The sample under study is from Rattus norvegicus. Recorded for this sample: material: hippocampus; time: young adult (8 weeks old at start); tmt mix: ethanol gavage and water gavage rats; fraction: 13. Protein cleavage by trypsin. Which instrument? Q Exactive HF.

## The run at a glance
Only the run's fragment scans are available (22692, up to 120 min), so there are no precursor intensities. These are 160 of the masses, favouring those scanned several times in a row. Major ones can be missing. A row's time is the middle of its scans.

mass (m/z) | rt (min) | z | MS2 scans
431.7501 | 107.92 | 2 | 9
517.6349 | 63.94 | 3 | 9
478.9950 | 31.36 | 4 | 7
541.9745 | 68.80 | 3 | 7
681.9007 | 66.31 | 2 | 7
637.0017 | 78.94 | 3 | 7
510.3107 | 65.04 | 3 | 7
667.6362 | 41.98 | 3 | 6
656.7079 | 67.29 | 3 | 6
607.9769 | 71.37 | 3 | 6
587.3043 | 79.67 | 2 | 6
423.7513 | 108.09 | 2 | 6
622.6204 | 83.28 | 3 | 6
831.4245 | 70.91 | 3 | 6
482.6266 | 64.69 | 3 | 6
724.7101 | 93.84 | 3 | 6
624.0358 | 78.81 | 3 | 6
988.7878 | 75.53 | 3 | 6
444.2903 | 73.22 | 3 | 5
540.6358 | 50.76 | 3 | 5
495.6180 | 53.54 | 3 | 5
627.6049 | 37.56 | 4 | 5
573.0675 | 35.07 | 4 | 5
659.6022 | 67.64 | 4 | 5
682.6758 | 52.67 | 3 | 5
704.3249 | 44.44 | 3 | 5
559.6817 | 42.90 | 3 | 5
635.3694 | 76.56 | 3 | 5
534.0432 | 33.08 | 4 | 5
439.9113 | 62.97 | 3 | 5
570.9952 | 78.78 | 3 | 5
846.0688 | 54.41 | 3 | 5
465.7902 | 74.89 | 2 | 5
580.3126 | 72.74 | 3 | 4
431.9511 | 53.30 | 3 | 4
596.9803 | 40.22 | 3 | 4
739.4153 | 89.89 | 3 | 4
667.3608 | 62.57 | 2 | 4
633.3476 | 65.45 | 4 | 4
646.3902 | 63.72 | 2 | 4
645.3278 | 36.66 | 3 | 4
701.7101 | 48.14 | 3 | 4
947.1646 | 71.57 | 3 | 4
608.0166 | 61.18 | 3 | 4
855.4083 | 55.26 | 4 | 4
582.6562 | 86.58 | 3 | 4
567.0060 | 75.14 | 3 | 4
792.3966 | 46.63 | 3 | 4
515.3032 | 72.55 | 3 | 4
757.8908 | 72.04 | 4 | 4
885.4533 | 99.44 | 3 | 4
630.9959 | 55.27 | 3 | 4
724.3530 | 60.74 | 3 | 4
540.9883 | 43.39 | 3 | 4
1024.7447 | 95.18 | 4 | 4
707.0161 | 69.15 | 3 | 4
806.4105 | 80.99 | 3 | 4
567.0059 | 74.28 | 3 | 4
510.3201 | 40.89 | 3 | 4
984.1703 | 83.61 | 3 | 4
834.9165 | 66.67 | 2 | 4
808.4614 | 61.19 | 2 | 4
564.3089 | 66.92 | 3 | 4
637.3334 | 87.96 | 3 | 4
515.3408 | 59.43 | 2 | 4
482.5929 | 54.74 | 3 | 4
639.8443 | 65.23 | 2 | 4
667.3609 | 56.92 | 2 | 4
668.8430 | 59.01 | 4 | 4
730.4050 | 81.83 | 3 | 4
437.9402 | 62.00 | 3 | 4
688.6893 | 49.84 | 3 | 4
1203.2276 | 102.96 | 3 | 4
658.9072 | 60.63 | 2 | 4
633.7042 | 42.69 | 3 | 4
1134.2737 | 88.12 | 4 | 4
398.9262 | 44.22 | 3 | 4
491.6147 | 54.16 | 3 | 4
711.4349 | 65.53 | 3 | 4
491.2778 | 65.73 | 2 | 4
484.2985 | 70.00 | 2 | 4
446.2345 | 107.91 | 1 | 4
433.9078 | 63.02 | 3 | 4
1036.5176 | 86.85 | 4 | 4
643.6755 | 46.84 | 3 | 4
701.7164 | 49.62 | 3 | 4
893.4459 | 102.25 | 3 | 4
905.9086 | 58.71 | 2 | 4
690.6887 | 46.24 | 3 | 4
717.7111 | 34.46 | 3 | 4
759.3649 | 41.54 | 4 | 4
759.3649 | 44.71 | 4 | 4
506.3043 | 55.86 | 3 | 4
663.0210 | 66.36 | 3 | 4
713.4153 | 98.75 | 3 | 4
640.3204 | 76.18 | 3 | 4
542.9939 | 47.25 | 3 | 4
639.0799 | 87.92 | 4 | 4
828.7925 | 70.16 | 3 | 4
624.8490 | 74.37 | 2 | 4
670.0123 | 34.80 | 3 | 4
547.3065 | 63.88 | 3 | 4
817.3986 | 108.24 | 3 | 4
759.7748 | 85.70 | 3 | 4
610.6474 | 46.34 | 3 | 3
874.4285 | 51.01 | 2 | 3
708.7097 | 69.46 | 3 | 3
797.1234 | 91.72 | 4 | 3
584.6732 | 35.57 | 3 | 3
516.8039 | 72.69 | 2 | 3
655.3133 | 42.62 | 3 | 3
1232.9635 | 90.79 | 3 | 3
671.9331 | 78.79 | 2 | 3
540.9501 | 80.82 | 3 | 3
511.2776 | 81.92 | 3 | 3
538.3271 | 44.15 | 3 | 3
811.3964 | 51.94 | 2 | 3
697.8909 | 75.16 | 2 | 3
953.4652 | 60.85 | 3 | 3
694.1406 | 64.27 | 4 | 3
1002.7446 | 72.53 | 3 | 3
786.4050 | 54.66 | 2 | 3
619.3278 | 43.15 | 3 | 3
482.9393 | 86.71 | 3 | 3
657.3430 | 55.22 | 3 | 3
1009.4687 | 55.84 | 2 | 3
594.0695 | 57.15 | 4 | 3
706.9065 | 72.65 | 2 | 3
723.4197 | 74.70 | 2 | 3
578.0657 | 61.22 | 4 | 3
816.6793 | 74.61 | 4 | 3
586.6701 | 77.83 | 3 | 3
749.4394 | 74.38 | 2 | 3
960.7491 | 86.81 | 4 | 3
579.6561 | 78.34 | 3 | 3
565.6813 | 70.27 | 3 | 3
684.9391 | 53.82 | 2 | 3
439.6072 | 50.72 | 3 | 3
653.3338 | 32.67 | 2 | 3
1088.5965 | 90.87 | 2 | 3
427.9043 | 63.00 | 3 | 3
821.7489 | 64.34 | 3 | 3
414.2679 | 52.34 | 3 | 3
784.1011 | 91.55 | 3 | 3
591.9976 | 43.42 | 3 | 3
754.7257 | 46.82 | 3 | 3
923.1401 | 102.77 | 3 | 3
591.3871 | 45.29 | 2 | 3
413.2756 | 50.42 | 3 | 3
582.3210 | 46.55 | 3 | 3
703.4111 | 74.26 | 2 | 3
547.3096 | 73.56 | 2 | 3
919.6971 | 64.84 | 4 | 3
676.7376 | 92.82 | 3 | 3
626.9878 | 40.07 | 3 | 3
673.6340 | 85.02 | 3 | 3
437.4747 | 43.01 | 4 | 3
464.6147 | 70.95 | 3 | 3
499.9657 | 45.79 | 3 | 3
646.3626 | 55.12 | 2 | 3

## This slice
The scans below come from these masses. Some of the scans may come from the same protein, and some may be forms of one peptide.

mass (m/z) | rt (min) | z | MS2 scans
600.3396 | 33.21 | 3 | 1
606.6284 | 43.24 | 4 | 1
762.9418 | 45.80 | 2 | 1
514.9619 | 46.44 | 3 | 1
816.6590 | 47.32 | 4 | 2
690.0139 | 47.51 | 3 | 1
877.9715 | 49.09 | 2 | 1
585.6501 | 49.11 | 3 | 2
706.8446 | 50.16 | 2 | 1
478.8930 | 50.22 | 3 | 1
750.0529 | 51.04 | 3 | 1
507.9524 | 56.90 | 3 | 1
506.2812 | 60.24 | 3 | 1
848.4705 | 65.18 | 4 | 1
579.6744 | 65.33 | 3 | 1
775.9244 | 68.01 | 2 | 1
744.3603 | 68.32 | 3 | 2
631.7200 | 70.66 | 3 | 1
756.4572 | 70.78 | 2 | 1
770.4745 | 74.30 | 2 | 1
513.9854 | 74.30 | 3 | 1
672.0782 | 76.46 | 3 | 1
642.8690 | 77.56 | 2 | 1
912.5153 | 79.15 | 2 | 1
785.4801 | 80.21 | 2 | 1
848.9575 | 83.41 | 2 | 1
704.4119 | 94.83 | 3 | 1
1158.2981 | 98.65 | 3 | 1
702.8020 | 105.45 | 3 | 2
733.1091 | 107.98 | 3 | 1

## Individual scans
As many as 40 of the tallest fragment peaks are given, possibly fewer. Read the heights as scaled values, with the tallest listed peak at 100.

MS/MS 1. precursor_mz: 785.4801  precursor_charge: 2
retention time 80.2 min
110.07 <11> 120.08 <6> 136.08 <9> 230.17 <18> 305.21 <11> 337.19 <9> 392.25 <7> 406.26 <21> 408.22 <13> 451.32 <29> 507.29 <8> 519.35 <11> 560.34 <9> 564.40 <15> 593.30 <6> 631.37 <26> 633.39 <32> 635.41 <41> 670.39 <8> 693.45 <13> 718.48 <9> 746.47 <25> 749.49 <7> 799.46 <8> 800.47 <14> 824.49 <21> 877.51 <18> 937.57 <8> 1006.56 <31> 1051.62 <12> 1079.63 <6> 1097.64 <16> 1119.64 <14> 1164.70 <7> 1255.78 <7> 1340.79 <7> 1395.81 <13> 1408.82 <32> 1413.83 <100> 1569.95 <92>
Labelled peaks:
m/z 451.32: y1 +K[TMTpro]
m/z 564.40: y2 +L
m/z 693.45: y3 +E
m/z 824.49: y4 +M
m/z 937.57: y5 +I
m/z 1051.62: y6 +N
m/z 1164.70: y7 +I
m/z 406.26: b1 +[TMTpro]-T
m/z 519.35: b2 +I
m/z 633.39: b3 +N
m/z 746.47: b4 +I
m/z 877.51: b5 +M
m/z 1006.56: b6 +E
m/z 1119.64: b7 +L
m/z 718.48: a4
m/z 1569.95: prec
m/z 305.21: whole tag
Best candidate: [TMTpro]-TINIMELK[TMTpro] [near certain]
Protein: Glutamate receptor 2 (Gria2, P19491)

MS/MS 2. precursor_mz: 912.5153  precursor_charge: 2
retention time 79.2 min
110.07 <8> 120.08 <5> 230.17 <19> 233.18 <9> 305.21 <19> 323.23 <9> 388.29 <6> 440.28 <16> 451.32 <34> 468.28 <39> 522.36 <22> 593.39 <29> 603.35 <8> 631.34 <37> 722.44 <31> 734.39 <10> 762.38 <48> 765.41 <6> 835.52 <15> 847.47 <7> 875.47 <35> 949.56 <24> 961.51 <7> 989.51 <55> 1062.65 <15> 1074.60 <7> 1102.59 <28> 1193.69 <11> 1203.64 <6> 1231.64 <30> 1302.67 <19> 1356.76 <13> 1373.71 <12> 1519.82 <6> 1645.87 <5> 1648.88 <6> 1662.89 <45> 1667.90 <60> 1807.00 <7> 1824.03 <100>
Labelled peaks:
m/z 451.32: y1 +K[TMTpro]
m/z 522.36: y2 +A
m/z 593.39: y3 +A
m/z 722.44: y4 +E
m/z 835.52: y5 +I
m/z 949.56: y6 +N
m/z 1062.65: y7 +L
m/z 1193.69: y8 +M
m/z 1356.76: y9 +Y
m/z 468.28: b1 +[TMTpro]-Y
m/z 631.34: b2 +Y
m/z 762.38: b3 +M
m/z 875.47: b4 +L
m/z 989.51: b5 +N
m/z 1102.59: b6 +I
m/z 1231.64: b7 +E
m/z 1302.67: b8 +A
m/z 1373.71: b9 +A
m/z 440.28: a1
m/z 603.35: a2
m/z 734.39: a3
m/z 847.47: a4
m/z 961.51: a5
m/z 1074.60: a6
m/z 1203.64: a7
m/z 1824.03: prec
m/z 305.21: whole tag
Best candidate: [TMTpro]-YYMLNIEAAK[TMTpro] [near certain]
Protein: Sorting nexin-5 (Snx5, B1H267)

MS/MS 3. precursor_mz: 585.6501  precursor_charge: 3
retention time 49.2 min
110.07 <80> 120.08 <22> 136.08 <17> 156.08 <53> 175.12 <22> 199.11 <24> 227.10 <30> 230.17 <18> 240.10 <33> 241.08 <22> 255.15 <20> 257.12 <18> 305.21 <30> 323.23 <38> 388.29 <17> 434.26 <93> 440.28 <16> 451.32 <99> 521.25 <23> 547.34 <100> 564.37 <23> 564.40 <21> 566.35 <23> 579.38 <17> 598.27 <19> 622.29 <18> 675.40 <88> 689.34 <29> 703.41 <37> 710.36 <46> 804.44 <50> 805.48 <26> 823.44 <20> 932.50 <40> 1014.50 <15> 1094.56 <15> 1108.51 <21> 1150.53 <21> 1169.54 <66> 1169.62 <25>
Labelled peaks:
m/z 156.08: y1 +H
m/z 255.15: y2 +V
m/z 710.36: y6
m/z 823.44: y7 +L
m/z 434.26: b1 +[TMTpro]-E
m/z 547.34: b2 +L
m/z 675.40: b3 +Q
m/z 804.44: b4 +E
m/z 932.50: b5 +Q
m/z 622.29: y5-NH3
m/z 257.12: internal QQ
m/z 110.07: imm(H)
m/z 305.21: whole tag
Best candidate: [TMTpro]-ELQEQLAQQQVH [near certain]
Protein: Glial fibrillary acidic protein (Gfap, P47819)

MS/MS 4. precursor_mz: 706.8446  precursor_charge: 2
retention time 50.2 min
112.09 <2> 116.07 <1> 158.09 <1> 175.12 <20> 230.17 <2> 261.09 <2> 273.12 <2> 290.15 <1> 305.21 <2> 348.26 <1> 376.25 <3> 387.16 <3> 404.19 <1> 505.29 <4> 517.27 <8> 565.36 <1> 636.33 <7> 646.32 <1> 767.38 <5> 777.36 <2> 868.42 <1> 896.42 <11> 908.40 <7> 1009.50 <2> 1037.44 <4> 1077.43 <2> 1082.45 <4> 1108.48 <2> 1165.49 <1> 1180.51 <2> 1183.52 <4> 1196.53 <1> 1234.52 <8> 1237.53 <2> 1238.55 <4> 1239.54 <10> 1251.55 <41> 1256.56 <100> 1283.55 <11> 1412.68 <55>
Labelled peaks:
m/z 175.12: y1 +R
m/z 290.15: y2 +D
m/z 404.19: y3 +N
m/z 517.27: y4 +L
m/z 646.32: y5 +E
m/z 777.36: y6 +M
m/z 908.40: y7 +M
m/z 1037.44: y8 +E
m/z 376.25: b1 +[TMTpro]-A
m/z 505.29: b2 +E
m/z 636.33: b3 +M
m/z 767.38: b4 +M
m/z 896.42: b5 +E
m/z 1009.50: b6 +L
m/z 158.09: y1-NH3
m/z 273.12: y2-NH3
m/z 387.16: y3-NH3
m/z 348.26: a1
m/z 868.42: a5
m/z 1412.68: prec
m/z 112.09: imm(R-NH3)
m/z 305.21: whole tag
Best candidate: [TMTpro]-AEMMELNDR [near certain]
Protein: Glial fibrillary acidic protein (Gfap, P47819)

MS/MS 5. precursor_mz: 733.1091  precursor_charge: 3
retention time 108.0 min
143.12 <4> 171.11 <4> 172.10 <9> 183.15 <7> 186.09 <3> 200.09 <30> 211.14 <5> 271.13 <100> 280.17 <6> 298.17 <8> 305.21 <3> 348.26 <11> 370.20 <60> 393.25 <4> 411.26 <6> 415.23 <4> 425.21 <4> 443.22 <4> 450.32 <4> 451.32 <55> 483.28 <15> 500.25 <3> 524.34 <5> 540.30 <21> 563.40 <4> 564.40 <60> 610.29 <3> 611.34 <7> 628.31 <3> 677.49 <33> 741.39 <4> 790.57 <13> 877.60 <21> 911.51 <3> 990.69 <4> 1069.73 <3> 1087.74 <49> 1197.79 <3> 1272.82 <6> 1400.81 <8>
Labelled peaks: -
Best candidate: not identified

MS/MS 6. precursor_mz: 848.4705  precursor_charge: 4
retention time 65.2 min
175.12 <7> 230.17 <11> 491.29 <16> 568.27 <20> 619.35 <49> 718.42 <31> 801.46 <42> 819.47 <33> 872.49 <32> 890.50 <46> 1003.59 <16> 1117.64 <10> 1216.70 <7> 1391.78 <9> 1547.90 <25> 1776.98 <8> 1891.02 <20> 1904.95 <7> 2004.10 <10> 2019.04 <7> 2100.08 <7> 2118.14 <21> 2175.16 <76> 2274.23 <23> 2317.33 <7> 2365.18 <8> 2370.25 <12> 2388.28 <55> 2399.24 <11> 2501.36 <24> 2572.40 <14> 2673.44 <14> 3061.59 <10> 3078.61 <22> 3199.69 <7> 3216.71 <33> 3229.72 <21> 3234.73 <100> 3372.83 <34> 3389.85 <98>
Labelled peaks:
m/z 175.12: y1 +R
m/z 568.27: y4 +ETY
m/z 1547.90: y7 +K[TMTpro]K[TMTpro]D
m/z 1776.98: y9 +ND
m/z 1891.02: y10 +N
m/z 2004.10: y11 +I
m/z 2118.14: y12 +N
m/z 2175.16: y13 +G
m/z 2274.23: y14 +V
m/z 2388.28: y15 +N
m/z 2501.36: y16 +I
m/z 2572.40: y17 +A
m/z 2673.44: y18 +T
m/z 491.29: b1 +[TMTpro]-W
m/z 619.35: b2 +Q
m/z 718.42: b3 +V
m/z 819.47: b4 +T
m/z 890.50: b5 +A
m/z 1003.59: b6 +I
m/z 1117.64: b7 +N
m/z 1216.70: b8 +V
m/z 2370.25: y15-H2O
m/z 801.46: b4-H2O
m/z 872.49: b5-H2O
m/z 3199.69: b20-NH3
Best candidate: [TMTpro]-WQVTAINVGNINNDK[TMTpro]K[TMTpro]DETYR [near certain]
Protein: Glutamate receptor 2 (Gria2, P19491)

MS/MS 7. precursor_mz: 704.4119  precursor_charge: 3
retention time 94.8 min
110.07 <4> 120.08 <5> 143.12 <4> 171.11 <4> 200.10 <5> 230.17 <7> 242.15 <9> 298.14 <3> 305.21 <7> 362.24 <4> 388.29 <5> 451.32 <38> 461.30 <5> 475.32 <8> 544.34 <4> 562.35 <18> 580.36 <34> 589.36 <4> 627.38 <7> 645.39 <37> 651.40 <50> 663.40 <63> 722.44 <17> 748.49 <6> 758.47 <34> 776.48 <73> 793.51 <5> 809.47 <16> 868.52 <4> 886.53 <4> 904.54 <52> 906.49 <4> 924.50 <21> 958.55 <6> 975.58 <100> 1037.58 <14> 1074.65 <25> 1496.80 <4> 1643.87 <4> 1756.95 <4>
Labelled peaks:
m/z 451.32: y1 +K[TMTpro]
m/z 580.36: y2 +E
m/z 651.40: y3 +A
m/z 722.44: y4 +A
m/z 809.47: y5 +S
m/z 924.50: y6 +D
m/z 1037.58: y7 +L
m/z 362.24: b1 +[TMTpro]-G
m/z 475.32: b2 +L
m/z 562.35: b3 +S
m/z 663.40: b4 +T
m/z 776.48: b5 +L
m/z 904.54: b6 +Q
m/z 975.58: b7 +A
m/z 1074.65: b8 +V
m/z 906.49: y6-H2O
m/z 544.34: b3-H2O
m/z 645.39: b4-H2O
m/z 758.47: b5-H2O
m/z 886.53: b6-H2O
m/z 958.55: b7-NH3
m/z 1643.87: b14-NH3
m/z 748.49: a5
m/z 143.12: internal AV-CO
m/z 171.11: internal AV
m/z 200.10: internal QA
m/z 242.15: internal LQ
m/z 305.21: whole tag
Best candidate: [TMTpro]-GLSTLQAVLDSAAEK[TMTpro] [near certain]
Protein: Glutamate receptor 2 (Gria2, P19491)

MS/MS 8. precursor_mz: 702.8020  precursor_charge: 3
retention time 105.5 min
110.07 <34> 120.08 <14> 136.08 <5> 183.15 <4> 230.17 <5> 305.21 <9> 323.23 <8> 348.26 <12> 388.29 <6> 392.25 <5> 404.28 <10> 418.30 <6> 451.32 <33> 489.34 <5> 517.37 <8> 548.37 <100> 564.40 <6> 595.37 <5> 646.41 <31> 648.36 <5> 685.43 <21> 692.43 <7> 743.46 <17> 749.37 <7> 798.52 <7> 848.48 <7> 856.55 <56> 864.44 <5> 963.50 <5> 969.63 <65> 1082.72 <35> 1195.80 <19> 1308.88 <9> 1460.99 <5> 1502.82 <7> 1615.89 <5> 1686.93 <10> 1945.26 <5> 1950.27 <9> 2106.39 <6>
Labelled peaks:
m/z 451.32: y1 +K[TMTpro]
m/z 548.37: y2 +P
m/z 685.43: y3 +H
m/z 798.52: y4 +L
m/z 1460.99: y10
m/z 404.28: b1 +[TMTpro]-V
m/z 517.37: b2 +L
m/z 646.41: b3 +E
m/z 743.46: b4 +P
m/z 856.55: b5 +L
m/z 969.63: b6 +L
m/z 1082.72: b7 +L
m/z 1195.80: b8 +L
m/z 1308.88: b9 +L
m/z 2106.39: prec
m/z 110.07: imm(H)
m/z 305.21: whole tag
Best candidate: [TMTpro]-VLEPLLLLLLHPK[TMTpro] [near certain]
Protein: DOP1 leucine zipper like protein A (Dop1a, D4A0Y2)

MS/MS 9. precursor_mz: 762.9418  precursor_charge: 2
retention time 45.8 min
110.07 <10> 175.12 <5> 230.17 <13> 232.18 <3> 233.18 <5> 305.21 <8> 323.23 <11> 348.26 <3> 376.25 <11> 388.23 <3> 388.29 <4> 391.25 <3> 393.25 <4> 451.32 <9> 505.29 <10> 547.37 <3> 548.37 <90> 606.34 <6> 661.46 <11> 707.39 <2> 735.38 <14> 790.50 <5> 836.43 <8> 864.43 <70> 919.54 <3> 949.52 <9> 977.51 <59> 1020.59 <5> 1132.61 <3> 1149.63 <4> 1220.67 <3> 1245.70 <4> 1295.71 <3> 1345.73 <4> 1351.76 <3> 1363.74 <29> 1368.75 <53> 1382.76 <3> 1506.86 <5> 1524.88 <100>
Labelled peaks:
m/z 451.32: y1 +K[TMTpro]
m/z 548.37: y2 +P
m/z 661.46: y3 +I
m/z 790.50: y4 +E
m/z 919.54: y5 +E
m/z 1020.59: y6 +T
m/z 1149.63: y7 +E
m/z 376.25: b1 +[TMTpro]-A
m/z 505.29: b2 +E
m/z 606.34: b3 +T
m/z 735.38: b4 +E
m/z 864.43: b5 +E
m/z 977.51: b6 +I
m/z 1132.61: y7-NH3
m/z 348.26: a1
m/z 707.39: a4
m/z 836.43: a5
m/z 949.52: a6
m/z 1524.88: prec
m/z 305.21: whole tag
Best candidate: [TMTpro]-AETEEIPK[TMTpro] [near certain]
Protein: Rho-associated protein kinase 1 (Rock1, Q63644)

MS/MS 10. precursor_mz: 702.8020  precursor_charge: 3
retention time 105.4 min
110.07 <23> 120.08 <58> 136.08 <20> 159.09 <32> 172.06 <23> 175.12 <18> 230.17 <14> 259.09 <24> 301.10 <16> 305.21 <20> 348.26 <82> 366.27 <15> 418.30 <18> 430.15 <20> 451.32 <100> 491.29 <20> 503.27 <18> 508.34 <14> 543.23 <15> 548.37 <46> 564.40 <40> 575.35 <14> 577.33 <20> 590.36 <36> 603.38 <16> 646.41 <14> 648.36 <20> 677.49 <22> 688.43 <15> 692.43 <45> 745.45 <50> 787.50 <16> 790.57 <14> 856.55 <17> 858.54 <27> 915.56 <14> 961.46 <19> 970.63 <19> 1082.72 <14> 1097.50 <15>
Same precursor as scan 8 and at about the same time. Shared peaks include scan 8's b3, b5, b7, y1 and y2.
Labelled peaks:
m/z 451.32: y1 +K[TMTpro]
m/z 548.37: y2 +P
m/z 646.41: b3 +[TMTpro]-VLE
m/z 856.55: b5 +PL
m/z 1082.72: b7 +LL
m/z 110.07: imm(H)
m/z 305.21: whole tag
Best candidate: [TMTpro]-VLEPLLLLLLHPK[TMTpro] [very likely]
Protein: DOP1 leucine zipper like protein A (Dop1a, D4A0Y2)

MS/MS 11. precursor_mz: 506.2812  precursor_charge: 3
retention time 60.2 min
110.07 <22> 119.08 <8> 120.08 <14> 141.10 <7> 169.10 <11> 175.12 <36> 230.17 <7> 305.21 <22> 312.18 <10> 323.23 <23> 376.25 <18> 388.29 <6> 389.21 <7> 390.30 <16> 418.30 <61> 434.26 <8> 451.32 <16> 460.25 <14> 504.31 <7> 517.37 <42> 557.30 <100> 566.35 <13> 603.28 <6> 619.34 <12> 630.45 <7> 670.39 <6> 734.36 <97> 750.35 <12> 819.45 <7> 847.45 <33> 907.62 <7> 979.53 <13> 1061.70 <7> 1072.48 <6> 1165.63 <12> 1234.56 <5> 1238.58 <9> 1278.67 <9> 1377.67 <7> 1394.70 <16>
Labelled peaks:
m/z 175.12: y1 +R
m/z 389.21: y3 +VD
m/z 460.25: y4 +A
m/z 557.30: y5 +P
m/z 670.39: y6 +I
m/z 376.25: b1 +[TMTpro]-A
m/z 504.31: b2 +Q
m/z 619.34: b3 +D
m/z 734.36: b4 +D
m/z 847.45: b5 +L
m/z 819.45: a5
m/z 141.10: internal PA-CO
m/z 169.10: internal PA
m/z 305.21: whole tag
Best candidate: [TMTpro]-AQDDLIPAVDR [near certain]
Protein: RCG31730, isoform CRA_b (rCG_31730, A6JNL8)

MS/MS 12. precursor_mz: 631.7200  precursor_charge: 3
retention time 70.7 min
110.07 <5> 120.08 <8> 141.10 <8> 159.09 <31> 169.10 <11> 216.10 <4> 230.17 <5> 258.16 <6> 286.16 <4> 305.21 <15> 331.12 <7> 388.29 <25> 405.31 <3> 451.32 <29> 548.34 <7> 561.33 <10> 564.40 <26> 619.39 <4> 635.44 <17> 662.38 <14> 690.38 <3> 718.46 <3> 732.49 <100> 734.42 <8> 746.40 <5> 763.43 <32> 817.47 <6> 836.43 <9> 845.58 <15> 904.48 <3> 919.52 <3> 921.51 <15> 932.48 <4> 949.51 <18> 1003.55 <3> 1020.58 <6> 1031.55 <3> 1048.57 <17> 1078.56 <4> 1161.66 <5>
Labelled peaks:
m/z 451.32: y1 +K[TMTpro]
m/z 564.40: y2 +L
m/z 635.44: y3 +A
m/z 732.49: y4 +P
m/z 845.58: y5 +I
m/z 216.10: b2 +TN
m/z 331.12: b3 +D
m/z 763.43: b4 +K[TMTpro]
m/z 949.51: b5 +W
m/z 1048.57: b6 +V
m/z 1161.66: b7 +I
m/z 746.40: b4-NH3
m/z 932.48: b5-NH3
m/z 1031.55: b6-NH3
m/z 921.51: a5
m/z 1020.58: a6
m/z 141.10: internal PA-CO
m/z 169.10: internal PA
m/z 258.16: internal WV-CO
m/z 286.16: internal WV
m/z 548.34: internal DK[TMTpro]
m/z 619.39: internal K[TMTpro]W
m/z 662.38: internal NDK[TMTpro]
m/z 718.46: internal K[TMTpro]WV
m/z 159.09: imm(W)
m/z 305.21: whole tag
Best candidate: TNDK[TMTpro]WVIPALK[TMTpro] [near certain]
Protein: ubiquitinyl hydrolase 1 (Usp9x, A0A0G2K2C7)

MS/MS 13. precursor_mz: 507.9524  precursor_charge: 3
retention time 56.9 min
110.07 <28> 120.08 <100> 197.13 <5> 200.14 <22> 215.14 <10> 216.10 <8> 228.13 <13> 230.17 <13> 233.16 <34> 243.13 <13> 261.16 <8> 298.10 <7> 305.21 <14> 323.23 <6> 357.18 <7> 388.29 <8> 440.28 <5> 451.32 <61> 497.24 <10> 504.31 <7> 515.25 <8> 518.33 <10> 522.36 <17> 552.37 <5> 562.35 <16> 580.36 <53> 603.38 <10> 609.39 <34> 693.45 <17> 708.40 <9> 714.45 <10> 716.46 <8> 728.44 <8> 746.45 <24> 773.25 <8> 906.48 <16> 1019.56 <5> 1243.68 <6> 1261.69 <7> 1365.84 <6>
Labelled peaks:
m/z 451.32: y1 +K[TMTpro]
m/z 580.36: y2 +E
m/z 693.45: y3 +I
m/z 504.31: y6++ +VSQ
m/z 228.13: b2 +NL
m/z 357.18: b3 +E
m/z 515.25: b5 +SA
m/z 562.35: y2-H2O
m/z 497.24: b5-H2O
m/z 200.14: a2
m/z 305.21: whole tag
Best candidate: NLESAVSQIEK[TMTpro] [near certain]
Protein: Rho-associated protein kinase 1 (Rock1, Q63644)

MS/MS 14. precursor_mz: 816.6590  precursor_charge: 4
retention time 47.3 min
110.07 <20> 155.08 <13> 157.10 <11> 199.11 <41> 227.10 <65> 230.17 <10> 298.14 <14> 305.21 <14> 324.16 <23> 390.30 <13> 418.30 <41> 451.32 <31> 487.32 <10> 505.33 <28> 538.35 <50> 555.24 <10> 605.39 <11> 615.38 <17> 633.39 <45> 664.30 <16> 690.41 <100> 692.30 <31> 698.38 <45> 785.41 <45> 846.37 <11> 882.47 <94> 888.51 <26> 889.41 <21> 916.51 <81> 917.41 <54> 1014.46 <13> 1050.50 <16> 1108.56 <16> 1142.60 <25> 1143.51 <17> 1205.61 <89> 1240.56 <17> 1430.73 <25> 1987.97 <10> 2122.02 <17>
Labelled peaks:
m/z 451.32: y1 +K[TMTpro]
m/z 538.35: y2 +S
m/z 698.38: y3 +C[Carbamidomethyl]
m/z 785.41: y4 +S
m/z 882.47: y5 +P
m/z 1108.56: y7 +PE
m/z 1205.61: y8 +P
m/z 1430.73: y11 +PGA
m/z 2122.02: y18
m/z 418.30: b1 +[TMTpro]-L
m/z 505.33: b2 +S
m/z 633.39: b3 +Q
m/z 690.41: b4 +G
m/z 916.51: b6 +PE
m/z 1142.60: b8 +PE
m/z 1987.97: b17
m/z 487.32: b2-H2O
m/z 615.38: b3-H2O
m/z 390.30: a1
m/z 605.39: a3
m/z 888.51: a6
m/z 155.08: internal GP
m/z 199.11: internal PE-CO
m/z 227.10: internal PE
m/z 298.14: internal PEA
m/z 324.16: internal PEP
m/z 555.24: internal PEAAGE
m/z 110.07: imm(H)
m/z 305.21: whole tag
Best candidate: [TMTpro]-LSQGPEPEPEAAGEHPGAPPEPSC[Carbamidomethyl]SK[TMTpro] [near certain]
Protein: Solute carrier family 4 member 1 adaptor protein (Slc4a1ap, A0A8I6A1K0)

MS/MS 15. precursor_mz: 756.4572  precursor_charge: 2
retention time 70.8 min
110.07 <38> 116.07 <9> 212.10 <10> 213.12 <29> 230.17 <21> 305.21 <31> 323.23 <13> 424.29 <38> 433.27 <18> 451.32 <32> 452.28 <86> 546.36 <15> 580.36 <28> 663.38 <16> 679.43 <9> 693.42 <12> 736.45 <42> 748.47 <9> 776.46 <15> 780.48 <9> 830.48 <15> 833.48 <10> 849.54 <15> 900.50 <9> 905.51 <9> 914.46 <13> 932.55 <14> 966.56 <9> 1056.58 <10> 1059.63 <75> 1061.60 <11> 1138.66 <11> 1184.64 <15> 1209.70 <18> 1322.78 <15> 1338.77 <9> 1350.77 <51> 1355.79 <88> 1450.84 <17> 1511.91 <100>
Labelled peaks:
m/z 451.32: y1 +K[TMTpro]
m/z 580.36: y2 +E
m/z 679.43: y3 +V
m/z 736.45: y4 +G
m/z 849.54: y5 +I
m/z 452.28: b1 +[TMTpro]-F
m/z 663.38: b3 +PN
m/z 776.46: b4 +I
m/z 833.48: b5 +G
m/z 932.55: b6 +V
m/z 1061.60: b7 +E
m/z 424.29: a1
m/z 748.47: a4
m/z 1511.91: prec
m/z 305.21: whole tag
Best candidate: [TMTpro]-FPNIGVEK[TMTpro] [near certain]
Protein: Disintegrin and metalloproteinase domain-containing protein 10 (Adam10, Q10743)

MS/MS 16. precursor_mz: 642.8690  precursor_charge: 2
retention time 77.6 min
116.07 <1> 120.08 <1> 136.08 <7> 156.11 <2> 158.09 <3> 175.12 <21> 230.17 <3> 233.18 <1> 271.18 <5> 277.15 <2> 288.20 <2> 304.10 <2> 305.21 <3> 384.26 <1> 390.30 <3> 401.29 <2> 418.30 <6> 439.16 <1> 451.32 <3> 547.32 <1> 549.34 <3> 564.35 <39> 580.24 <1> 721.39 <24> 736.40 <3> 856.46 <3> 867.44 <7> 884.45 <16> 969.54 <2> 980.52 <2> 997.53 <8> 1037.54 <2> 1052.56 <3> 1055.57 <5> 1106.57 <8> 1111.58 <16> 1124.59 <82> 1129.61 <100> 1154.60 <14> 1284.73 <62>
Labelled peaks:
m/z 175.12: y1 +R
m/z 288.20: y2 +L
m/z 401.29: y3 +L
m/z 564.35: y4 +Y
m/z 736.40: y6 +GD
m/z 867.44: y7 +M
m/z 418.30: b1 +[TMTpro]-L
m/z 549.34: b2 +M
m/z 721.39: b4 +GD
m/z 884.45: b5 +Y
m/z 997.53: b6 +L
m/z 158.09: y1-NH3
m/z 271.18: y2-NH3
m/z 384.26: y3-NH3
m/z 547.32: y4-NH3
m/z 390.30: a1
m/z 856.46: a5
m/z 969.54: a6
m/z 1284.73: prec
m/z 304.10: internal MGD
m/z 136.08: imm(Y)
m/z 305.21: whole tag
Best candidate: [TMTpro]-LMGDYLLR [near certain]
Protein: Mammary tumor virus receptor 2, isoform CRA_a (Znrd2, A6HZ96)

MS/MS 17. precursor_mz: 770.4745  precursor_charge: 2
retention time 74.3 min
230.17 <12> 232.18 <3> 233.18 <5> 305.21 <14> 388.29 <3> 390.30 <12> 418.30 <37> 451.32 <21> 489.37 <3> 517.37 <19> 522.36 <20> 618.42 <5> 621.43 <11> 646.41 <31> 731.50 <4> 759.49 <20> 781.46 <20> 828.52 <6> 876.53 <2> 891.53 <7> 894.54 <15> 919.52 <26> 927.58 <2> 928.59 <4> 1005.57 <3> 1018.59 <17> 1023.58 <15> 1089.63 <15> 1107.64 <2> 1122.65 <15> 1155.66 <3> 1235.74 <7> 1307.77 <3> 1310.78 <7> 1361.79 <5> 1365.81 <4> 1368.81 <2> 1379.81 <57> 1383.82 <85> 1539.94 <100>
Labelled peaks:
m/z 451.32: y1 +K[TMTpro]
m/z 522.36: y2 +A
m/z 621.43: y3 +V
m/z 781.46: y4 +C[Carbamidomethyl]
m/z 894.54: y5 +L
m/z 1023.58: y6 +E
m/z 1122.65: y7 +V
m/z 418.30: b1 +[TMTpro]-L
m/z 517.37: b2 +V
m/z 646.41: b3 +E
m/z 759.49: b4 +L
m/z 919.52: b5 +C[Carbamidomethyl]
m/z 1018.59: b6 +V
m/z 1089.63: b7 +A
m/z 1005.57: y6-H2O
m/z 390.30: a1
m/z 489.37: a2
m/z 618.42: a3
m/z 731.50: a4
m/z 891.53: a5
m/z 1539.94: prec
m/z 305.21: whole tag
Best candidate: [TMTpro]-LVELC[Carbamidomethyl]VAK[TMTpro] [near certain]
Protein: ubiquitinyl hydrolase 1 (Usp9x, A0A0G2K2C7)

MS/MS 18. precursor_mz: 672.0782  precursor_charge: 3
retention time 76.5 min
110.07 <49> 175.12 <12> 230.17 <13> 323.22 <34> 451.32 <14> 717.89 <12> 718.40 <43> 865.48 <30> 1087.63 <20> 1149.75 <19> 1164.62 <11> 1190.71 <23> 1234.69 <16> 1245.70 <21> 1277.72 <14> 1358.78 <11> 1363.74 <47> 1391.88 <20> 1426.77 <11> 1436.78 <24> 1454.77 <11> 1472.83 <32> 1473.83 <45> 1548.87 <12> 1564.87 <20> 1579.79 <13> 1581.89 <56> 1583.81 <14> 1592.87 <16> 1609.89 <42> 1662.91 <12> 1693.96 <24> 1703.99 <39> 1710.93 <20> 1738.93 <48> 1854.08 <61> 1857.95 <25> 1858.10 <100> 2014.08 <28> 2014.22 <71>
Labelled peaks:
m/z 175.12: y1 +R
m/z 865.48: y7
m/z 1164.62: y10 +ALD
m/z 1277.72: y11 +L
m/z 1149.75: b5
m/z 1391.88: b7 +IE
m/z 2014.22: prec
Best candidate: [TMTpro]-K[TMTpro]LALDIEIATYR [likely]; [TMTpro]-K[TMTpro]LALDLEIATYR [long shot]
Protein: Glial fibrillary acidic protein (Gfap, P47819) (or a close relative)

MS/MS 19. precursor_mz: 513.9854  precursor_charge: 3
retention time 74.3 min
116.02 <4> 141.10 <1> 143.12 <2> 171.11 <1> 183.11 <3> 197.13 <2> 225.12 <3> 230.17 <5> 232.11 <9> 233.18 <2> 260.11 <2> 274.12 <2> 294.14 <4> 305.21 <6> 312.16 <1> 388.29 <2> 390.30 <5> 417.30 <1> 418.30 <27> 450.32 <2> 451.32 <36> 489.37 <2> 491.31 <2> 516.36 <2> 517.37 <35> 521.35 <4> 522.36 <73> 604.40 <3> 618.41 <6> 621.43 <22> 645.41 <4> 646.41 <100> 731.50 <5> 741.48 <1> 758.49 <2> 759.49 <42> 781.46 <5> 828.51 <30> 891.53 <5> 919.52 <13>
Same neutral mass as scan 17, in a different charge state and at about the same time. The peaks in common include that scan's b2, b3, b4, b5, y1, y2, y3 and y4.
Labelled peaks:
m/z 451.32: y1 +K[TMTpro]
m/z 522.36: y2 +A
m/z 621.43: y3 +V
m/z 781.46: y4 +C[Carbamidomethyl]
m/z 418.30: b1 +[TMTpro]-L
m/z 517.37: b2 +V
m/z 646.41: b3 +E
m/z 759.49: b4 +L
m/z 919.52: b5 +C[Carbamidomethyl]
m/z 604.40: y3-NH3
m/z 741.48: b4-H2O
m/z 390.30: a1
m/z 489.37: a2
m/z 618.41: a3
m/z 731.50: a4
m/z 891.53: a5
m/z 143.12: internal VA-CO
m/z 171.11: internal VA
m/z 232.11: internal C[Carbamidomethyl]V-CO
m/z 260.11: internal C[Carbamidomethyl]V
m/z 274.12: internal LC[Carbamidomethyl]
m/z 305.21: whole tag
Best candidate: [TMTpro]-LVELC[Carbamidomethyl]VAK[TMTpro] [near certain]
Protein: ubiquitinyl hydrolase 1 (Usp9x, A0A0G2K2C7)

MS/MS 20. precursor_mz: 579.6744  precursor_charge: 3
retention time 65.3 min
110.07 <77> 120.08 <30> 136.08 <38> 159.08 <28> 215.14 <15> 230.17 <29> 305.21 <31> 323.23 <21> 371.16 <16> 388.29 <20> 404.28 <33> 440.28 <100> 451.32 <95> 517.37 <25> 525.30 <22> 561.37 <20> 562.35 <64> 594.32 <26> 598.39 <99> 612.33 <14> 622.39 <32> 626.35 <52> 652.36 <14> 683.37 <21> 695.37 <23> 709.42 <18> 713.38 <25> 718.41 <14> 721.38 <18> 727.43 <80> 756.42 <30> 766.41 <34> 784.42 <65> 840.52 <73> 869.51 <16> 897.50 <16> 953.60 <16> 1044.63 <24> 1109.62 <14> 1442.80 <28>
Labelled peaks:
m/z 451.32: y1 +K[TMTpro]
m/z 598.39: y2 +F
m/z 727.43: y3 +E
m/z 840.52: y4 +L
m/z 953.60: y5 +I
m/z 626.35: b3 +[TMTpro]-TGY
m/z 713.38: b4 +S
m/z 784.42: b5 +A
m/z 897.50: b6 +I
m/z 709.42: y3-H2O
m/z 695.37: b4-H2O
m/z 766.41: b5-H2O
m/z 756.42: a5
m/z 869.51: a6
m/z 159.08: internal SA
m/z 120.08: imm(F)
m/z 136.08: imm(Y)
m/z 305.21: whole tag
Best candidate: [TMTpro]-TGYSAILEFK[TMTpro] [near certain]
Protein: Oxysterol-binding protein (Osbpl8, A0A0G2JXN8)

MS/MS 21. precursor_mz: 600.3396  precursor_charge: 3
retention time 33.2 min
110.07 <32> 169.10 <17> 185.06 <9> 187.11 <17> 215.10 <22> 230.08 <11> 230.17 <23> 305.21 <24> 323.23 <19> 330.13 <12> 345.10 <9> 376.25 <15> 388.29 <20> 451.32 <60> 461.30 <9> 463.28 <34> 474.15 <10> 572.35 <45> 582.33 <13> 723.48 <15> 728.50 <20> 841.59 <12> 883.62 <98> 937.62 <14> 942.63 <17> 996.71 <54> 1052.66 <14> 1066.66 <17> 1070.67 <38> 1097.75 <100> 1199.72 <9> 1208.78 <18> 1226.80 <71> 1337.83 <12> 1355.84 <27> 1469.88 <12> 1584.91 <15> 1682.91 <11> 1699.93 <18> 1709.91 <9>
Labelled peaks:
m/z 451.32: y1 +K[TMTpro]
m/z 883.62: y2 +K[TMTpro]
m/z 996.71: y3 +I
m/z 1097.75: y4 +T
m/z 1226.80: y5 +E
m/z 1355.84: y6 +E
m/z 1469.88: y7 +N
m/z 1584.91: y8 +D
m/z 1699.93: y9 +D
m/z 215.10: b2 +VD
m/z 330.13: b3 +D
m/z 1208.78: y5-H2O
m/z 1337.83: y6-H2O
m/z 1682.91: y9-NH3
m/z 187.11: a2
m/z 230.08: internal DN
m/z 345.10: internal DDN
m/z 474.15: internal DDNE
m/z 305.21: whole tag
Best candidate: VDDNEETIK[TMTpro]K[TMTpro] [near certain]
Protein: Adenylate kinase isoenzyme 1 (Ak1, P39069)

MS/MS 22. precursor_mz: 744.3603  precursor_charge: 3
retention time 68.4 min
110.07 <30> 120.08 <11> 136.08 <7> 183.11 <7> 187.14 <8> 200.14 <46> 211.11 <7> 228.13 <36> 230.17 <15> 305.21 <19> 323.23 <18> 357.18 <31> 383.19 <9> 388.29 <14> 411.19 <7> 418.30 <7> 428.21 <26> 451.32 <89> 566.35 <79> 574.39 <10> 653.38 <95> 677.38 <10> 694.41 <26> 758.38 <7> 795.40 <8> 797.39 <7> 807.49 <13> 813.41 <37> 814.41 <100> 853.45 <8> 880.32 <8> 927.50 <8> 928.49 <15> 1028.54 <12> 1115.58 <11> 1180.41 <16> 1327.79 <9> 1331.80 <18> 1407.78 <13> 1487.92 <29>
Labelled peaks:
m/z 451.32: y1 +K[TMTpro]
m/z 566.35: y2 +D
m/z 694.41: y3 +Q
m/z 807.49: y4 +L
m/z 880.32: b8
m/z 677.38: y3-NH3
m/z 1180.41: b11-H2O
m/z 357.18: internal LQD
m/z 305.21: whole tag
Best candidate: M[Oxidation]LGDTC[Carbamidomethyl]ADC[Carbamidomethyl]GTILLQDK[TMTpro] [very likely]
Protein: Mammary tumor virus receptor 2, isoform CRA_a (Znrd2, A6HZ96)

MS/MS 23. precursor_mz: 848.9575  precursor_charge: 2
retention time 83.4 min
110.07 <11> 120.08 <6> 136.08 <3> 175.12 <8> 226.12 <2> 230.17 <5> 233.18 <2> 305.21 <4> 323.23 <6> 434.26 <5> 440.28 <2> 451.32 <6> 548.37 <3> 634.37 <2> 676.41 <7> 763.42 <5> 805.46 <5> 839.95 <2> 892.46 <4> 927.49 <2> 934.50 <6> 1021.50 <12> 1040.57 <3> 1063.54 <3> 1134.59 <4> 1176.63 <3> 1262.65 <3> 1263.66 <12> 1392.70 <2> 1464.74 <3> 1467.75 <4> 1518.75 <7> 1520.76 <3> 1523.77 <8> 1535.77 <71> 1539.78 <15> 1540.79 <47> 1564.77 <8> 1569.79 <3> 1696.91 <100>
Labelled peaks:
m/z 175.12: y1 +R
m/z 676.41: y5
m/z 805.46: y6 +E
m/z 934.50: y7 +E
m/z 1063.54: y8 +E
m/z 1176.63: y9 +L
m/z 1263.66: y10 +S
m/z 434.26: b1 +[TMTpro]-E
m/z 634.37: b3 +SL
m/z 763.42: b4 +E
m/z 892.46: b5 +E
m/z 1021.50: b6 +E
m/z 1134.59: b7 +I
m/z 1262.65: b8 +Q
m/z 839.95: prec-H2O++
m/z 1696.91: prec
m/z 120.08: imm(F)
m/z 305.21: whole tag
Best candidate: [TMTpro]-ESLEEEIQFLR [near certain]
Protein: Glial fibrillary acidic protein (Gfap, P47819)

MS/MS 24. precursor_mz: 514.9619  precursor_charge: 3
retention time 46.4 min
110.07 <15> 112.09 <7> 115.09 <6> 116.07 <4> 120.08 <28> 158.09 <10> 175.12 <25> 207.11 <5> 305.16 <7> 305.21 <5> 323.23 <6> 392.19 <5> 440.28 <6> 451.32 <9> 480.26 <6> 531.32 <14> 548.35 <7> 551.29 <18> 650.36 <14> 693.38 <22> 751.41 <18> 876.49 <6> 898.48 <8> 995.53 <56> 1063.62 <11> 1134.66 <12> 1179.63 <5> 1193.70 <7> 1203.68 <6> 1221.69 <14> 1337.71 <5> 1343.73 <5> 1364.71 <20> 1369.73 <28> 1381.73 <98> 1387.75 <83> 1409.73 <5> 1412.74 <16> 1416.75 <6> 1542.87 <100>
Labelled peaks:
m/z 175.12: y1 +R
m/z 480.26: y4 +ASF
m/z 551.29: y5 +A
m/z 650.36: y6 +V
m/z 751.41: y7 +T
m/z 898.48: y8 +F
m/z 995.53: y9 +P
m/z 548.35: b2 +[TMTpro]-SR
m/z 1063.62: b7
m/z 1134.66: b8 +A
m/z 1221.69: b9 +S
m/z 158.09: y1-NH3
m/z 305.16: y2-NH3
m/z 392.19: y3-NH3
m/z 531.32: b2-NH3
m/z 876.49: b5-NH3
m/z 1203.68: b9-H2O
m/z 1193.70: a9
m/z 1542.87: prec
m/z 112.09: imm(R-NH3)
m/z 120.08: imm(F)
m/z 305.21: whole tag
Best candidate: [TMTpro]-SRPFTVAASFR [near certain]
Protein: LIM domain and actin-binding protein 1 (Lima1, F1LR10)

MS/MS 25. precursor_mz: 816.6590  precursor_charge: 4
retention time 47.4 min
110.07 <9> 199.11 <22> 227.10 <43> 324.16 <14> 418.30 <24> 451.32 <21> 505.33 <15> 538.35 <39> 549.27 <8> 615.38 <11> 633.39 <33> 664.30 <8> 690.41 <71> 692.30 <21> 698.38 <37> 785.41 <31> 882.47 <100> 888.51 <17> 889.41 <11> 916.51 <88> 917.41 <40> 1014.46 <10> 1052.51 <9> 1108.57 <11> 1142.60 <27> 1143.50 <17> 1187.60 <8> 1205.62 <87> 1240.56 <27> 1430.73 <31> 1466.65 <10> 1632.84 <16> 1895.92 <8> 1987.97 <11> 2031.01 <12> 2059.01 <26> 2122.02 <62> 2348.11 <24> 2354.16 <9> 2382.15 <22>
Same precursor as scan 14 and at about the same time. Shared peaks include scan 14's y2, y3, y4, y5, y7, y8, y11 and y18.
Labelled peaks:
m/z 451.32: y1 +K[TMTpro]
m/z 538.35: y2 +S
m/z 698.38: y3 +C[Carbamidomethyl]
m/z 785.41: y4 +S
m/z 882.47: y5 +P
m/z 1108.57: y7 +PE
m/z 1205.62: y8 +P
m/z 1430.73: y11 +PGA
m/z 1895.92: y16
m/z 2122.02: y18 +PE
m/z 2348.11: y20 +PE
m/z 418.30: b1 +[TMTpro]-L
m/z 505.33: b2 +S
m/z 633.39: b3 +Q
m/z 690.41: b4 +G
m/z 916.51: b6 +PE
m/z 1142.60: b8 +PE
m/z 1987.97: b17
m/z 2059.01: b18 +A
m/z 2382.15: b21 +PPE
m/z 1187.60: y8-H2O
m/z 1052.51: y18-H2O++
m/z 615.38: b3-H2O
m/z 888.51: a6
m/z 2031.01: a18
m/z 2354.16: a21
m/z 199.11: internal PE-CO
m/z 227.10: internal PE
m/z 324.16: internal PEP
m/z 549.27: internal PGAPPE
m/z 110.07: imm(H)
Best candidate: [TMTpro]-LSQGPEPEPEAAGEHPGAPPEPSC[Carbamidomethyl]SK[TMTpro] [near certain]
Protein: Solute carrier family 4 member 1 adaptor protein (Slc4a1ap, A0A8I6A1K0)

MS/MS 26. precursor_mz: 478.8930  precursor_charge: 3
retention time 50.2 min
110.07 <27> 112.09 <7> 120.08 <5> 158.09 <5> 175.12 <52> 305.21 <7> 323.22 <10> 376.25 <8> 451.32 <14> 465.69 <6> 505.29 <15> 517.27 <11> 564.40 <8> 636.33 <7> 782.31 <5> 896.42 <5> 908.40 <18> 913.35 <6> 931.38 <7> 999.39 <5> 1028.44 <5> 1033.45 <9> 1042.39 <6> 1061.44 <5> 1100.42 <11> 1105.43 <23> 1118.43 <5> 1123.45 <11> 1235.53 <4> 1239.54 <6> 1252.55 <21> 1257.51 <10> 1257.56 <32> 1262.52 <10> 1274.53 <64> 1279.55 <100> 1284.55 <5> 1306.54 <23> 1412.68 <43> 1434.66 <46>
Relative to scan 4, the neutral mass is about 21.98 Da heavier. Shared peaks include scan 4's b1, b2, b3, y1 and y4.
Labelled peaks:
m/z 175.12: y1 +R
m/z 517.27: y4 +LND
m/z 465.69: y7++ +MME[Cation:Na]
m/z 376.25: b1 +[TMTpro]-A
m/z 505.29: b2 +E
m/z 636.33: b3 +M
m/z 158.09: y1-NH3
m/z 782.31: y6-NH3
m/z 913.35: y7-NH3
m/z 1042.39: y8-NH3
m/z 1434.66: prec
m/z 112.09: imm(R-NH3)
m/z 305.21: whole tag
Best candidate: [TMTpro]-AEMMELNDR plus a sodium ion in place of a proton (+21.982 Da), site not determined [very likely]
Protein: Glial fibrillary acidic protein (Gfap, P47819)

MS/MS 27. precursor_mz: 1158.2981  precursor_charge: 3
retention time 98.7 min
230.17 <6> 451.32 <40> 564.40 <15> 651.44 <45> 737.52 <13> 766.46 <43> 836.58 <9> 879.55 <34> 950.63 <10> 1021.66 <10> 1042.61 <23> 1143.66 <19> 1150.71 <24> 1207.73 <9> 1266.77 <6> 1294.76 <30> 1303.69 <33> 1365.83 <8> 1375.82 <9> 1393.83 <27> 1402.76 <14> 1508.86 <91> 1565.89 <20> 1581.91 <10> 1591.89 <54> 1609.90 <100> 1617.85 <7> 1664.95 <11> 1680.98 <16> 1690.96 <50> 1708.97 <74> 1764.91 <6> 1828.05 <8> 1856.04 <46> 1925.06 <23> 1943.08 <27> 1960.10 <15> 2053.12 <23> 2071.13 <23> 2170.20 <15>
Labelled peaks:
m/z 451.32: y1 +K[TMTpro]
m/z 564.40: y2 +L
m/z 651.44: y3 +S
m/z 766.46: y4 +D
m/z 879.55: y5 +L
m/z 1042.61: y6 +Y
m/z 1143.66: y7 +T
m/z 1303.69: y8 +C[Carbamidomethyl]
m/z 1402.76: y9 +V
m/z 1617.85: y11 +SQ
m/z 1764.91: y12 +F
m/z 737.52: b1 +[TMTpro]-K[TMTpro]
m/z 836.58: b2 +V
m/z 950.63: b3 +N
m/z 1021.66: b4 +A
m/z 1150.71: b5 +E
m/z 1207.73: b6 +G
m/z 1294.76: b7 +S
m/z 1393.83: b8 +V
m/z 1508.86: b9 +D
m/z 1609.90: b10 +T
m/z 1708.97: b11 +V
m/z 1856.04: b12 +F
m/z 1943.08: b13 +S
m/z 2071.13: b14 +Q
m/z 2170.20: b15 +V
m/z 1375.82: b8-H2O
m/z 1591.89: b10-H2O
m/z 1690.96: b11-H2O
m/z 1925.06: b13-H2O
m/z 2053.12: b14-H2O
m/z 1266.77: a7
m/z 1365.83: a8
m/z 1581.91: a10
m/z 1680.98: a11
m/z 1828.05: a12
Best candidate: [TMTpro]-K[TMTpro]VNAEGSVDTVFSQVC[Carbamidomethyl]TYLDSLK[TMTpro] [near certain]
Protein: Adenylate kinase isoenzyme 1 (Ak1, P39069)

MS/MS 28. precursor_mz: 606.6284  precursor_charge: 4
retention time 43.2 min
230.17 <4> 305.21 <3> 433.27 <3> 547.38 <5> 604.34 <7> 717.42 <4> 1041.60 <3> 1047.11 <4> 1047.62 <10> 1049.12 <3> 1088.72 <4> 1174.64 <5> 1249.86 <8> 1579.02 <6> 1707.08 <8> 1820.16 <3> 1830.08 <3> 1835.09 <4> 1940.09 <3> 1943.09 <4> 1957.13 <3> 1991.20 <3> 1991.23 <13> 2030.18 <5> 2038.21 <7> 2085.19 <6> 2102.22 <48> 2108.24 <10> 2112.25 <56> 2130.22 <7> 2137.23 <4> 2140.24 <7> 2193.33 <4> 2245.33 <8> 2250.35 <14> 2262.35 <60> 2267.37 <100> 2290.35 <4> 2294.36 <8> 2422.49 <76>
Labelled peaks:
m/z 547.38: y4++
m/z 1249.86: y5 +R
m/z 1579.02: y8 +TLD
m/z 1707.08: y9 +Q
m/z 1820.16: y10 +I
m/z 1991.23: y12 +GN
m/z 433.27: b1 +[TMTpro]-Q
m/z 604.34: b3 +GN
m/z 717.42: b4 +I
m/z 1174.64: b8
m/z 1041.60: b7-H2O
m/z 305.21: whole tag
Best candidate: [TMTpro]-QGNIQTLDRPIK[TMTpro]K[TMTpro] [very likely]
Protein: Potassium channel tetramerization domain containing 16 (Kctd16, A0ABK0M5I7)

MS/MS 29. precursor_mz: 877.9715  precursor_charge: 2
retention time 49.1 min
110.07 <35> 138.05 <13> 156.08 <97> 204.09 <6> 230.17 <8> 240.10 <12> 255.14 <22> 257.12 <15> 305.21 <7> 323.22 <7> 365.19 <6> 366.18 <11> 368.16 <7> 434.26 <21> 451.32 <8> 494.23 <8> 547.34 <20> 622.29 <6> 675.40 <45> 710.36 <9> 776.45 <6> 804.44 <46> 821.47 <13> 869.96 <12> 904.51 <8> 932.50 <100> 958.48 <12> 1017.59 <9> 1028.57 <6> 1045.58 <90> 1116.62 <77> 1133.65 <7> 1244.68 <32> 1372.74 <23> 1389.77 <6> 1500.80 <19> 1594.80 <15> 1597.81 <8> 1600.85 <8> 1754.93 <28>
The same neutral mass as scan 3, in a different charge state and at about the same time. Shared peaks include scan 3's b1, b2, b3, b4, b5, y1, y2 and y6.
Labelled peaks:
m/z 156.08: y1 +H
m/z 255.14: y2 +V
m/z 710.36: y6
m/z 434.26: b1 +[TMTpro]-E
m/z 547.34: b2 +L
m/z 675.40: b3 +Q
m/z 804.44: b4 +E
m/z 932.50: b5 +Q
m/z 1045.58: b6 +L
m/z 1116.62: b7 +A
m/z 1244.68: b8 +Q
m/z 1372.74: b9 +Q
m/z 1500.80: b10 +Q
m/z 365.19: y3-H2O
m/z 366.18: y3-NH3
m/z 494.23: y4-NH3
m/z 622.29: y5-NH3
m/z 1028.57: b6-NH3
m/z 776.45: a4
m/z 904.51: a5
m/z 1017.59: a6
m/z 1754.93: prec
m/z 257.12: internal QQ
m/z 110.07: imm(H)
m/z 305.21: whole tag
Best candidate: [TMTpro]-ELQEQLAQQQVH [near certain]
Protein: Glial fibrillary acidic protein (Gfap, P47819)

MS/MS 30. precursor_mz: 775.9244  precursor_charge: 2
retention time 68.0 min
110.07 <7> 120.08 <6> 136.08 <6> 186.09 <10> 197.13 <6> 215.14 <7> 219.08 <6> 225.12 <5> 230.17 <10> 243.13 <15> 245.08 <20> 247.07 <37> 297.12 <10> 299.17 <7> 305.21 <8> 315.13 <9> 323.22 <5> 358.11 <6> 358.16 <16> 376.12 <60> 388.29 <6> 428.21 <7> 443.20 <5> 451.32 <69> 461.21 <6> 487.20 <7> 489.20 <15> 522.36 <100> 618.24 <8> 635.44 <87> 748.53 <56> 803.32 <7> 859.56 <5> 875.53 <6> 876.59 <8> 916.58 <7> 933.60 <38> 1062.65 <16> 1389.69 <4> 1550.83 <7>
Labelled peaks:
m/z 451.32: y1 +K[TMTpro]
m/z 522.36: y2 +A
m/z 635.44: y3 +L
m/z 748.53: y4 +L
m/z 876.59: y5 +Q
m/z 933.60: y6 +G
m/z 1062.65: y7 +E
m/z 247.07: b2 +MD
m/z 376.12: b3 +E
m/z 489.20: b4 +L
m/z 618.24: b5 +E
m/z 803.32: b7 +GQ
m/z 859.56: y5-NH3
m/z 916.58: y6-NH3
m/z 358.11: b3-H2O
m/z 219.08: a2
m/z 461.21: a4
m/z 186.09: internal GQ
m/z 215.14: internal EL-CO
m/z 225.12: internal EL-H2O
m/z 243.13: internal EL
m/z 245.08: internal DE
m/z 297.12: internal EGQ-H2O
m/z 299.17: internal GQL
m/z 315.13: internal EGQ
m/z 358.16: internal DEL
m/z 428.21: internal LEGQ
m/z 487.20: internal DELE
m/z 305.21: whole tag
Best candidate: MDELEGQLLAK[TMTpro] [near certain]
Protein: Neuronal pentraxin receptor (Nptxr, O35764)

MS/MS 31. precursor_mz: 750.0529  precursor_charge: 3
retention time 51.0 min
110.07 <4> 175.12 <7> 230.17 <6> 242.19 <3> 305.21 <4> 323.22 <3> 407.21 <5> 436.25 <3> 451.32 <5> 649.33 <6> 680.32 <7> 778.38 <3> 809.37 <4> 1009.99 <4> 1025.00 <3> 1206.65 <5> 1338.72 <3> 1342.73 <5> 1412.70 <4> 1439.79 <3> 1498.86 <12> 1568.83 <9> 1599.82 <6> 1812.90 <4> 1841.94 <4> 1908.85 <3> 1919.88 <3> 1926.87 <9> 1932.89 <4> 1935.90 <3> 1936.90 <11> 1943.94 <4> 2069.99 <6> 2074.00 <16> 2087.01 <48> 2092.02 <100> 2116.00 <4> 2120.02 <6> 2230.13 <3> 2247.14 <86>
Labelled peaks:
m/z 175.12: y1 +R
m/z 407.21: y3 +TM
m/z 649.33: y5 +LE
m/z 778.38: y6 +E
m/z 1439.79: y9 +TQK[TMTpro]
m/z 1568.83: y10 +E
m/z 1812.90: y12 +ED
m/z 436.25: b1 +[TMTpro]-M
m/z 680.32: b3 +ED
m/z 809.37: b4 +E
m/z 1599.82: b8
m/z 1841.94: b10 +LE
m/z 305.21: whole tag
Best candidate: [TMTpro]-MEDETQK[TMTpro]ELETMR [near certain]
Protein: Phosphatidylinositol transfer protein beta isoform (Pitpnb, P53812)

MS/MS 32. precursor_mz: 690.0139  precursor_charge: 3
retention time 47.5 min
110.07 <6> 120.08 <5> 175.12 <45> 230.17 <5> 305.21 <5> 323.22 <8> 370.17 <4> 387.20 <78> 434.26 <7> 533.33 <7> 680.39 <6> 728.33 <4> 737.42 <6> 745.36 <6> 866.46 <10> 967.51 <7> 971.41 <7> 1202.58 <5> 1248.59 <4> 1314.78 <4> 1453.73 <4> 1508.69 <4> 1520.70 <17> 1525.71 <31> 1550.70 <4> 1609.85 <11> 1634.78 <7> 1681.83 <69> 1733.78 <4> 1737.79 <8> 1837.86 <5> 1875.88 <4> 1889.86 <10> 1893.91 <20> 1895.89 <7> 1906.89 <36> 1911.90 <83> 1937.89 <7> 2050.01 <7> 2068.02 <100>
Labelled peaks:
m/z 175.12: y1 +R
m/z 387.20: y3 +PD
m/z 745.36: y6 +SRD
m/z 1202.58: y10
m/z 1634.78: y14
m/z 434.26: b1 +[TMTpro]-E
m/z 533.33: b2 +V
m/z 680.39: b3 +F
m/z 737.42: b4 +G
m/z 866.46: b5 +E
m/z 967.51: b6 +T
m/z 1681.83: b12
m/z 1893.91: b14 +PD
m/z 370.17: y3-NH3
m/z 728.33: y6-NH3
m/z 971.41: y8-NH3
m/z 2068.02: prec
m/z 120.08: imm(F)
m/z 305.21: whole tag
Best candidate: [TMTpro]-EVFGETLNESRDPDR [near certain]
Protein: Potassium channel tetramerization domain containing 16 (Kctd16, A0ABK0M5I7)

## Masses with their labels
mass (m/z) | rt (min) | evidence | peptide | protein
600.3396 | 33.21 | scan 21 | VDDNEETIK[TMTpro]K[TMTpro] | Ak1
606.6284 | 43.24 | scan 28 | [TMTpro]-QGNIQTLDRPIK[TMTpro]K[TMTpro] | Kctd16
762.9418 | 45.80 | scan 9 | [TMTpro]-AETEEIPK[TMTpro] | Rock1
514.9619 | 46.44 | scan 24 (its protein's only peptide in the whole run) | [TMTpro]-SRPFTVAASFR | Lima1 (rests on one peptide)
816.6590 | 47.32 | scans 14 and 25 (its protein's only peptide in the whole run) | [TMTpro]-LSQGPEPEPEAAGEHPGAPPEPSC[Carbamidomethyl]SK[TMTpro] | Slc4a1ap (rests on one peptide)
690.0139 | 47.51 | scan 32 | [TMTpro]-EVFGETLNESRDPDR | Kctd16
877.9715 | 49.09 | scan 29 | [TMTpro]-ELQEQLAQQQVH | Gfap
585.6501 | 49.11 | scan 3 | [TMTpro]-ELQEQLAQQQVH | Gfap
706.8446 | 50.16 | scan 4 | [TMTpro]-AEMMELNDR | Gfap
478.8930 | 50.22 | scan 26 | [TMTpro]-AEMMELNDR with a sodium ion in place of a proton (+21.982 Da); the site is not settled | Gfap
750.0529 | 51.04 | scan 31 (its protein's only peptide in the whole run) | [TMTpro]-MEDETQK[TMTpro]ELETMR | Pitpnb (rests on one peptide)
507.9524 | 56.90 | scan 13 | NLESAVSQIEK[TMTpro] | Rock1
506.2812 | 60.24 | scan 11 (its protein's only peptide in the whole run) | [TMTpro]-AQDDLIPAVDR | RCG31730, isoform CRA_b (A6JNL8) (rests on one peptide)
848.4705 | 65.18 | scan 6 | [TMTpro]-WQVTAINVGNINNDK[TMTpro]K[TMTpro]DETYR | Gria2
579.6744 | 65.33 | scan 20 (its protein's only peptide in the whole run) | [TMTpro]-TGYSAILEFK[TMTpro] | Osbpl8 (rests on one peptide)
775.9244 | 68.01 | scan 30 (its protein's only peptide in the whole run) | MDELEGQLLAK[TMTpro] | Nptxr (rests on one peptide)
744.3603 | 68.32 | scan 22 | M[Oxidation]LGDTC[Carbamidomethyl]ADC[Carbamidomethyl]GTILLQDK[TMTpro] | Znrd2
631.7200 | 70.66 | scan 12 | TNDK[TMTpro]WVIPALK[TMTpro] | Usp9x
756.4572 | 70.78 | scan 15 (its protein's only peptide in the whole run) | [TMTpro]-FPNIGVEK[TMTpro] | Adam10 (rests on one peptide)
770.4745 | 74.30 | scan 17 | [TMTpro]-LVELC[Carbamidomethyl]VAK[TMTpro] | Usp9x
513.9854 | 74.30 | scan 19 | [TMTpro]-LVELC[Carbamidomethyl]VAK[TMTpro] | Usp9x
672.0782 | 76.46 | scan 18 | [TMTpro]-K[TMTpro]LALDIEIATYR (I or L uncertain) | Gfap (or a close relative)
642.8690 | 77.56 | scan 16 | [TMTpro]-LMGDYLLR | Znrd2
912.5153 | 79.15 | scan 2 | [TMTpro]-YYMLNIEAAK[TMTpro] | Snx5
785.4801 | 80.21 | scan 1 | [TMTpro]-TINIMELK[TMTpro] | Gria2
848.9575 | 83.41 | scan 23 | [TMTpro]-ESLEEEIQFLR | Gfap
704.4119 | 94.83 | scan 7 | [TMTpro]-GLSTLQAVLDSAAEK[TMTpro] | Gria2
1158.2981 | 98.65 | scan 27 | [TMTpro]-K[TMTpro]VNAEGSVDTVFSQVC[Carbamidomethyl]TYLDSLK[TMTpro] | Ak1
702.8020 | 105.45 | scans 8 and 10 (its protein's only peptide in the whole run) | [TMTpro]-VLEPLLLLLLHPK[TMTpro] | Dop1a (rests on one peptide)
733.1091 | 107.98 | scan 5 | not assigned | -

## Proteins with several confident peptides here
- Scans 1, 6 and 7: 3 peptides of Glutamate receptor 2 (Gria2, P19491). These scans cover residues 157-171, 173-193 and 372-379 of its 883 residues.
- Scans 3, 4, 18, 23, 26 and 29: 4 peptides of Glial fibrillary acidic protein (Gfap, P47819). These scans cover residues 69-77, 189-199, 208-219 and 354-365 of its 430 residues. 1 of the peptides could also come from a close relative.
- Scans 9 and 13: 2 peptides of Rho-associated protein kinase 1 (Rock1, Q63644). These scans cover residues 476-486 and 1202-1209 of its 1369 residues.
- Scans 12, 17 and 19: 2 peptides of ubiquitinyl hydrolase 1 (Usp9x, A0A0G2K2C7). These scans cover residues 155-162 and 561-571 of its 2559 residues.
- Scans 16 and 22: 2 peptides of Mammary tumor virus receptor 2, isoform CRA_a (Znrd2, A6HZ96). These scans cover residues 37-44 and 48-64 of its 199 residues.
- Scans 21 and 27: 2 peptides of Adenylate kinase isoenzyme 1 (Ak1, P39069). These scans cover residues 139-148 and 172-194 of its 194 residues.
- Scans 28 and 32: 2 peptides of Potassium channel tetramerization domain containing 16 (Kctd16, A0ABK0M5I7). These scans cover residues 203-217 and 335-347 of its 427 residues.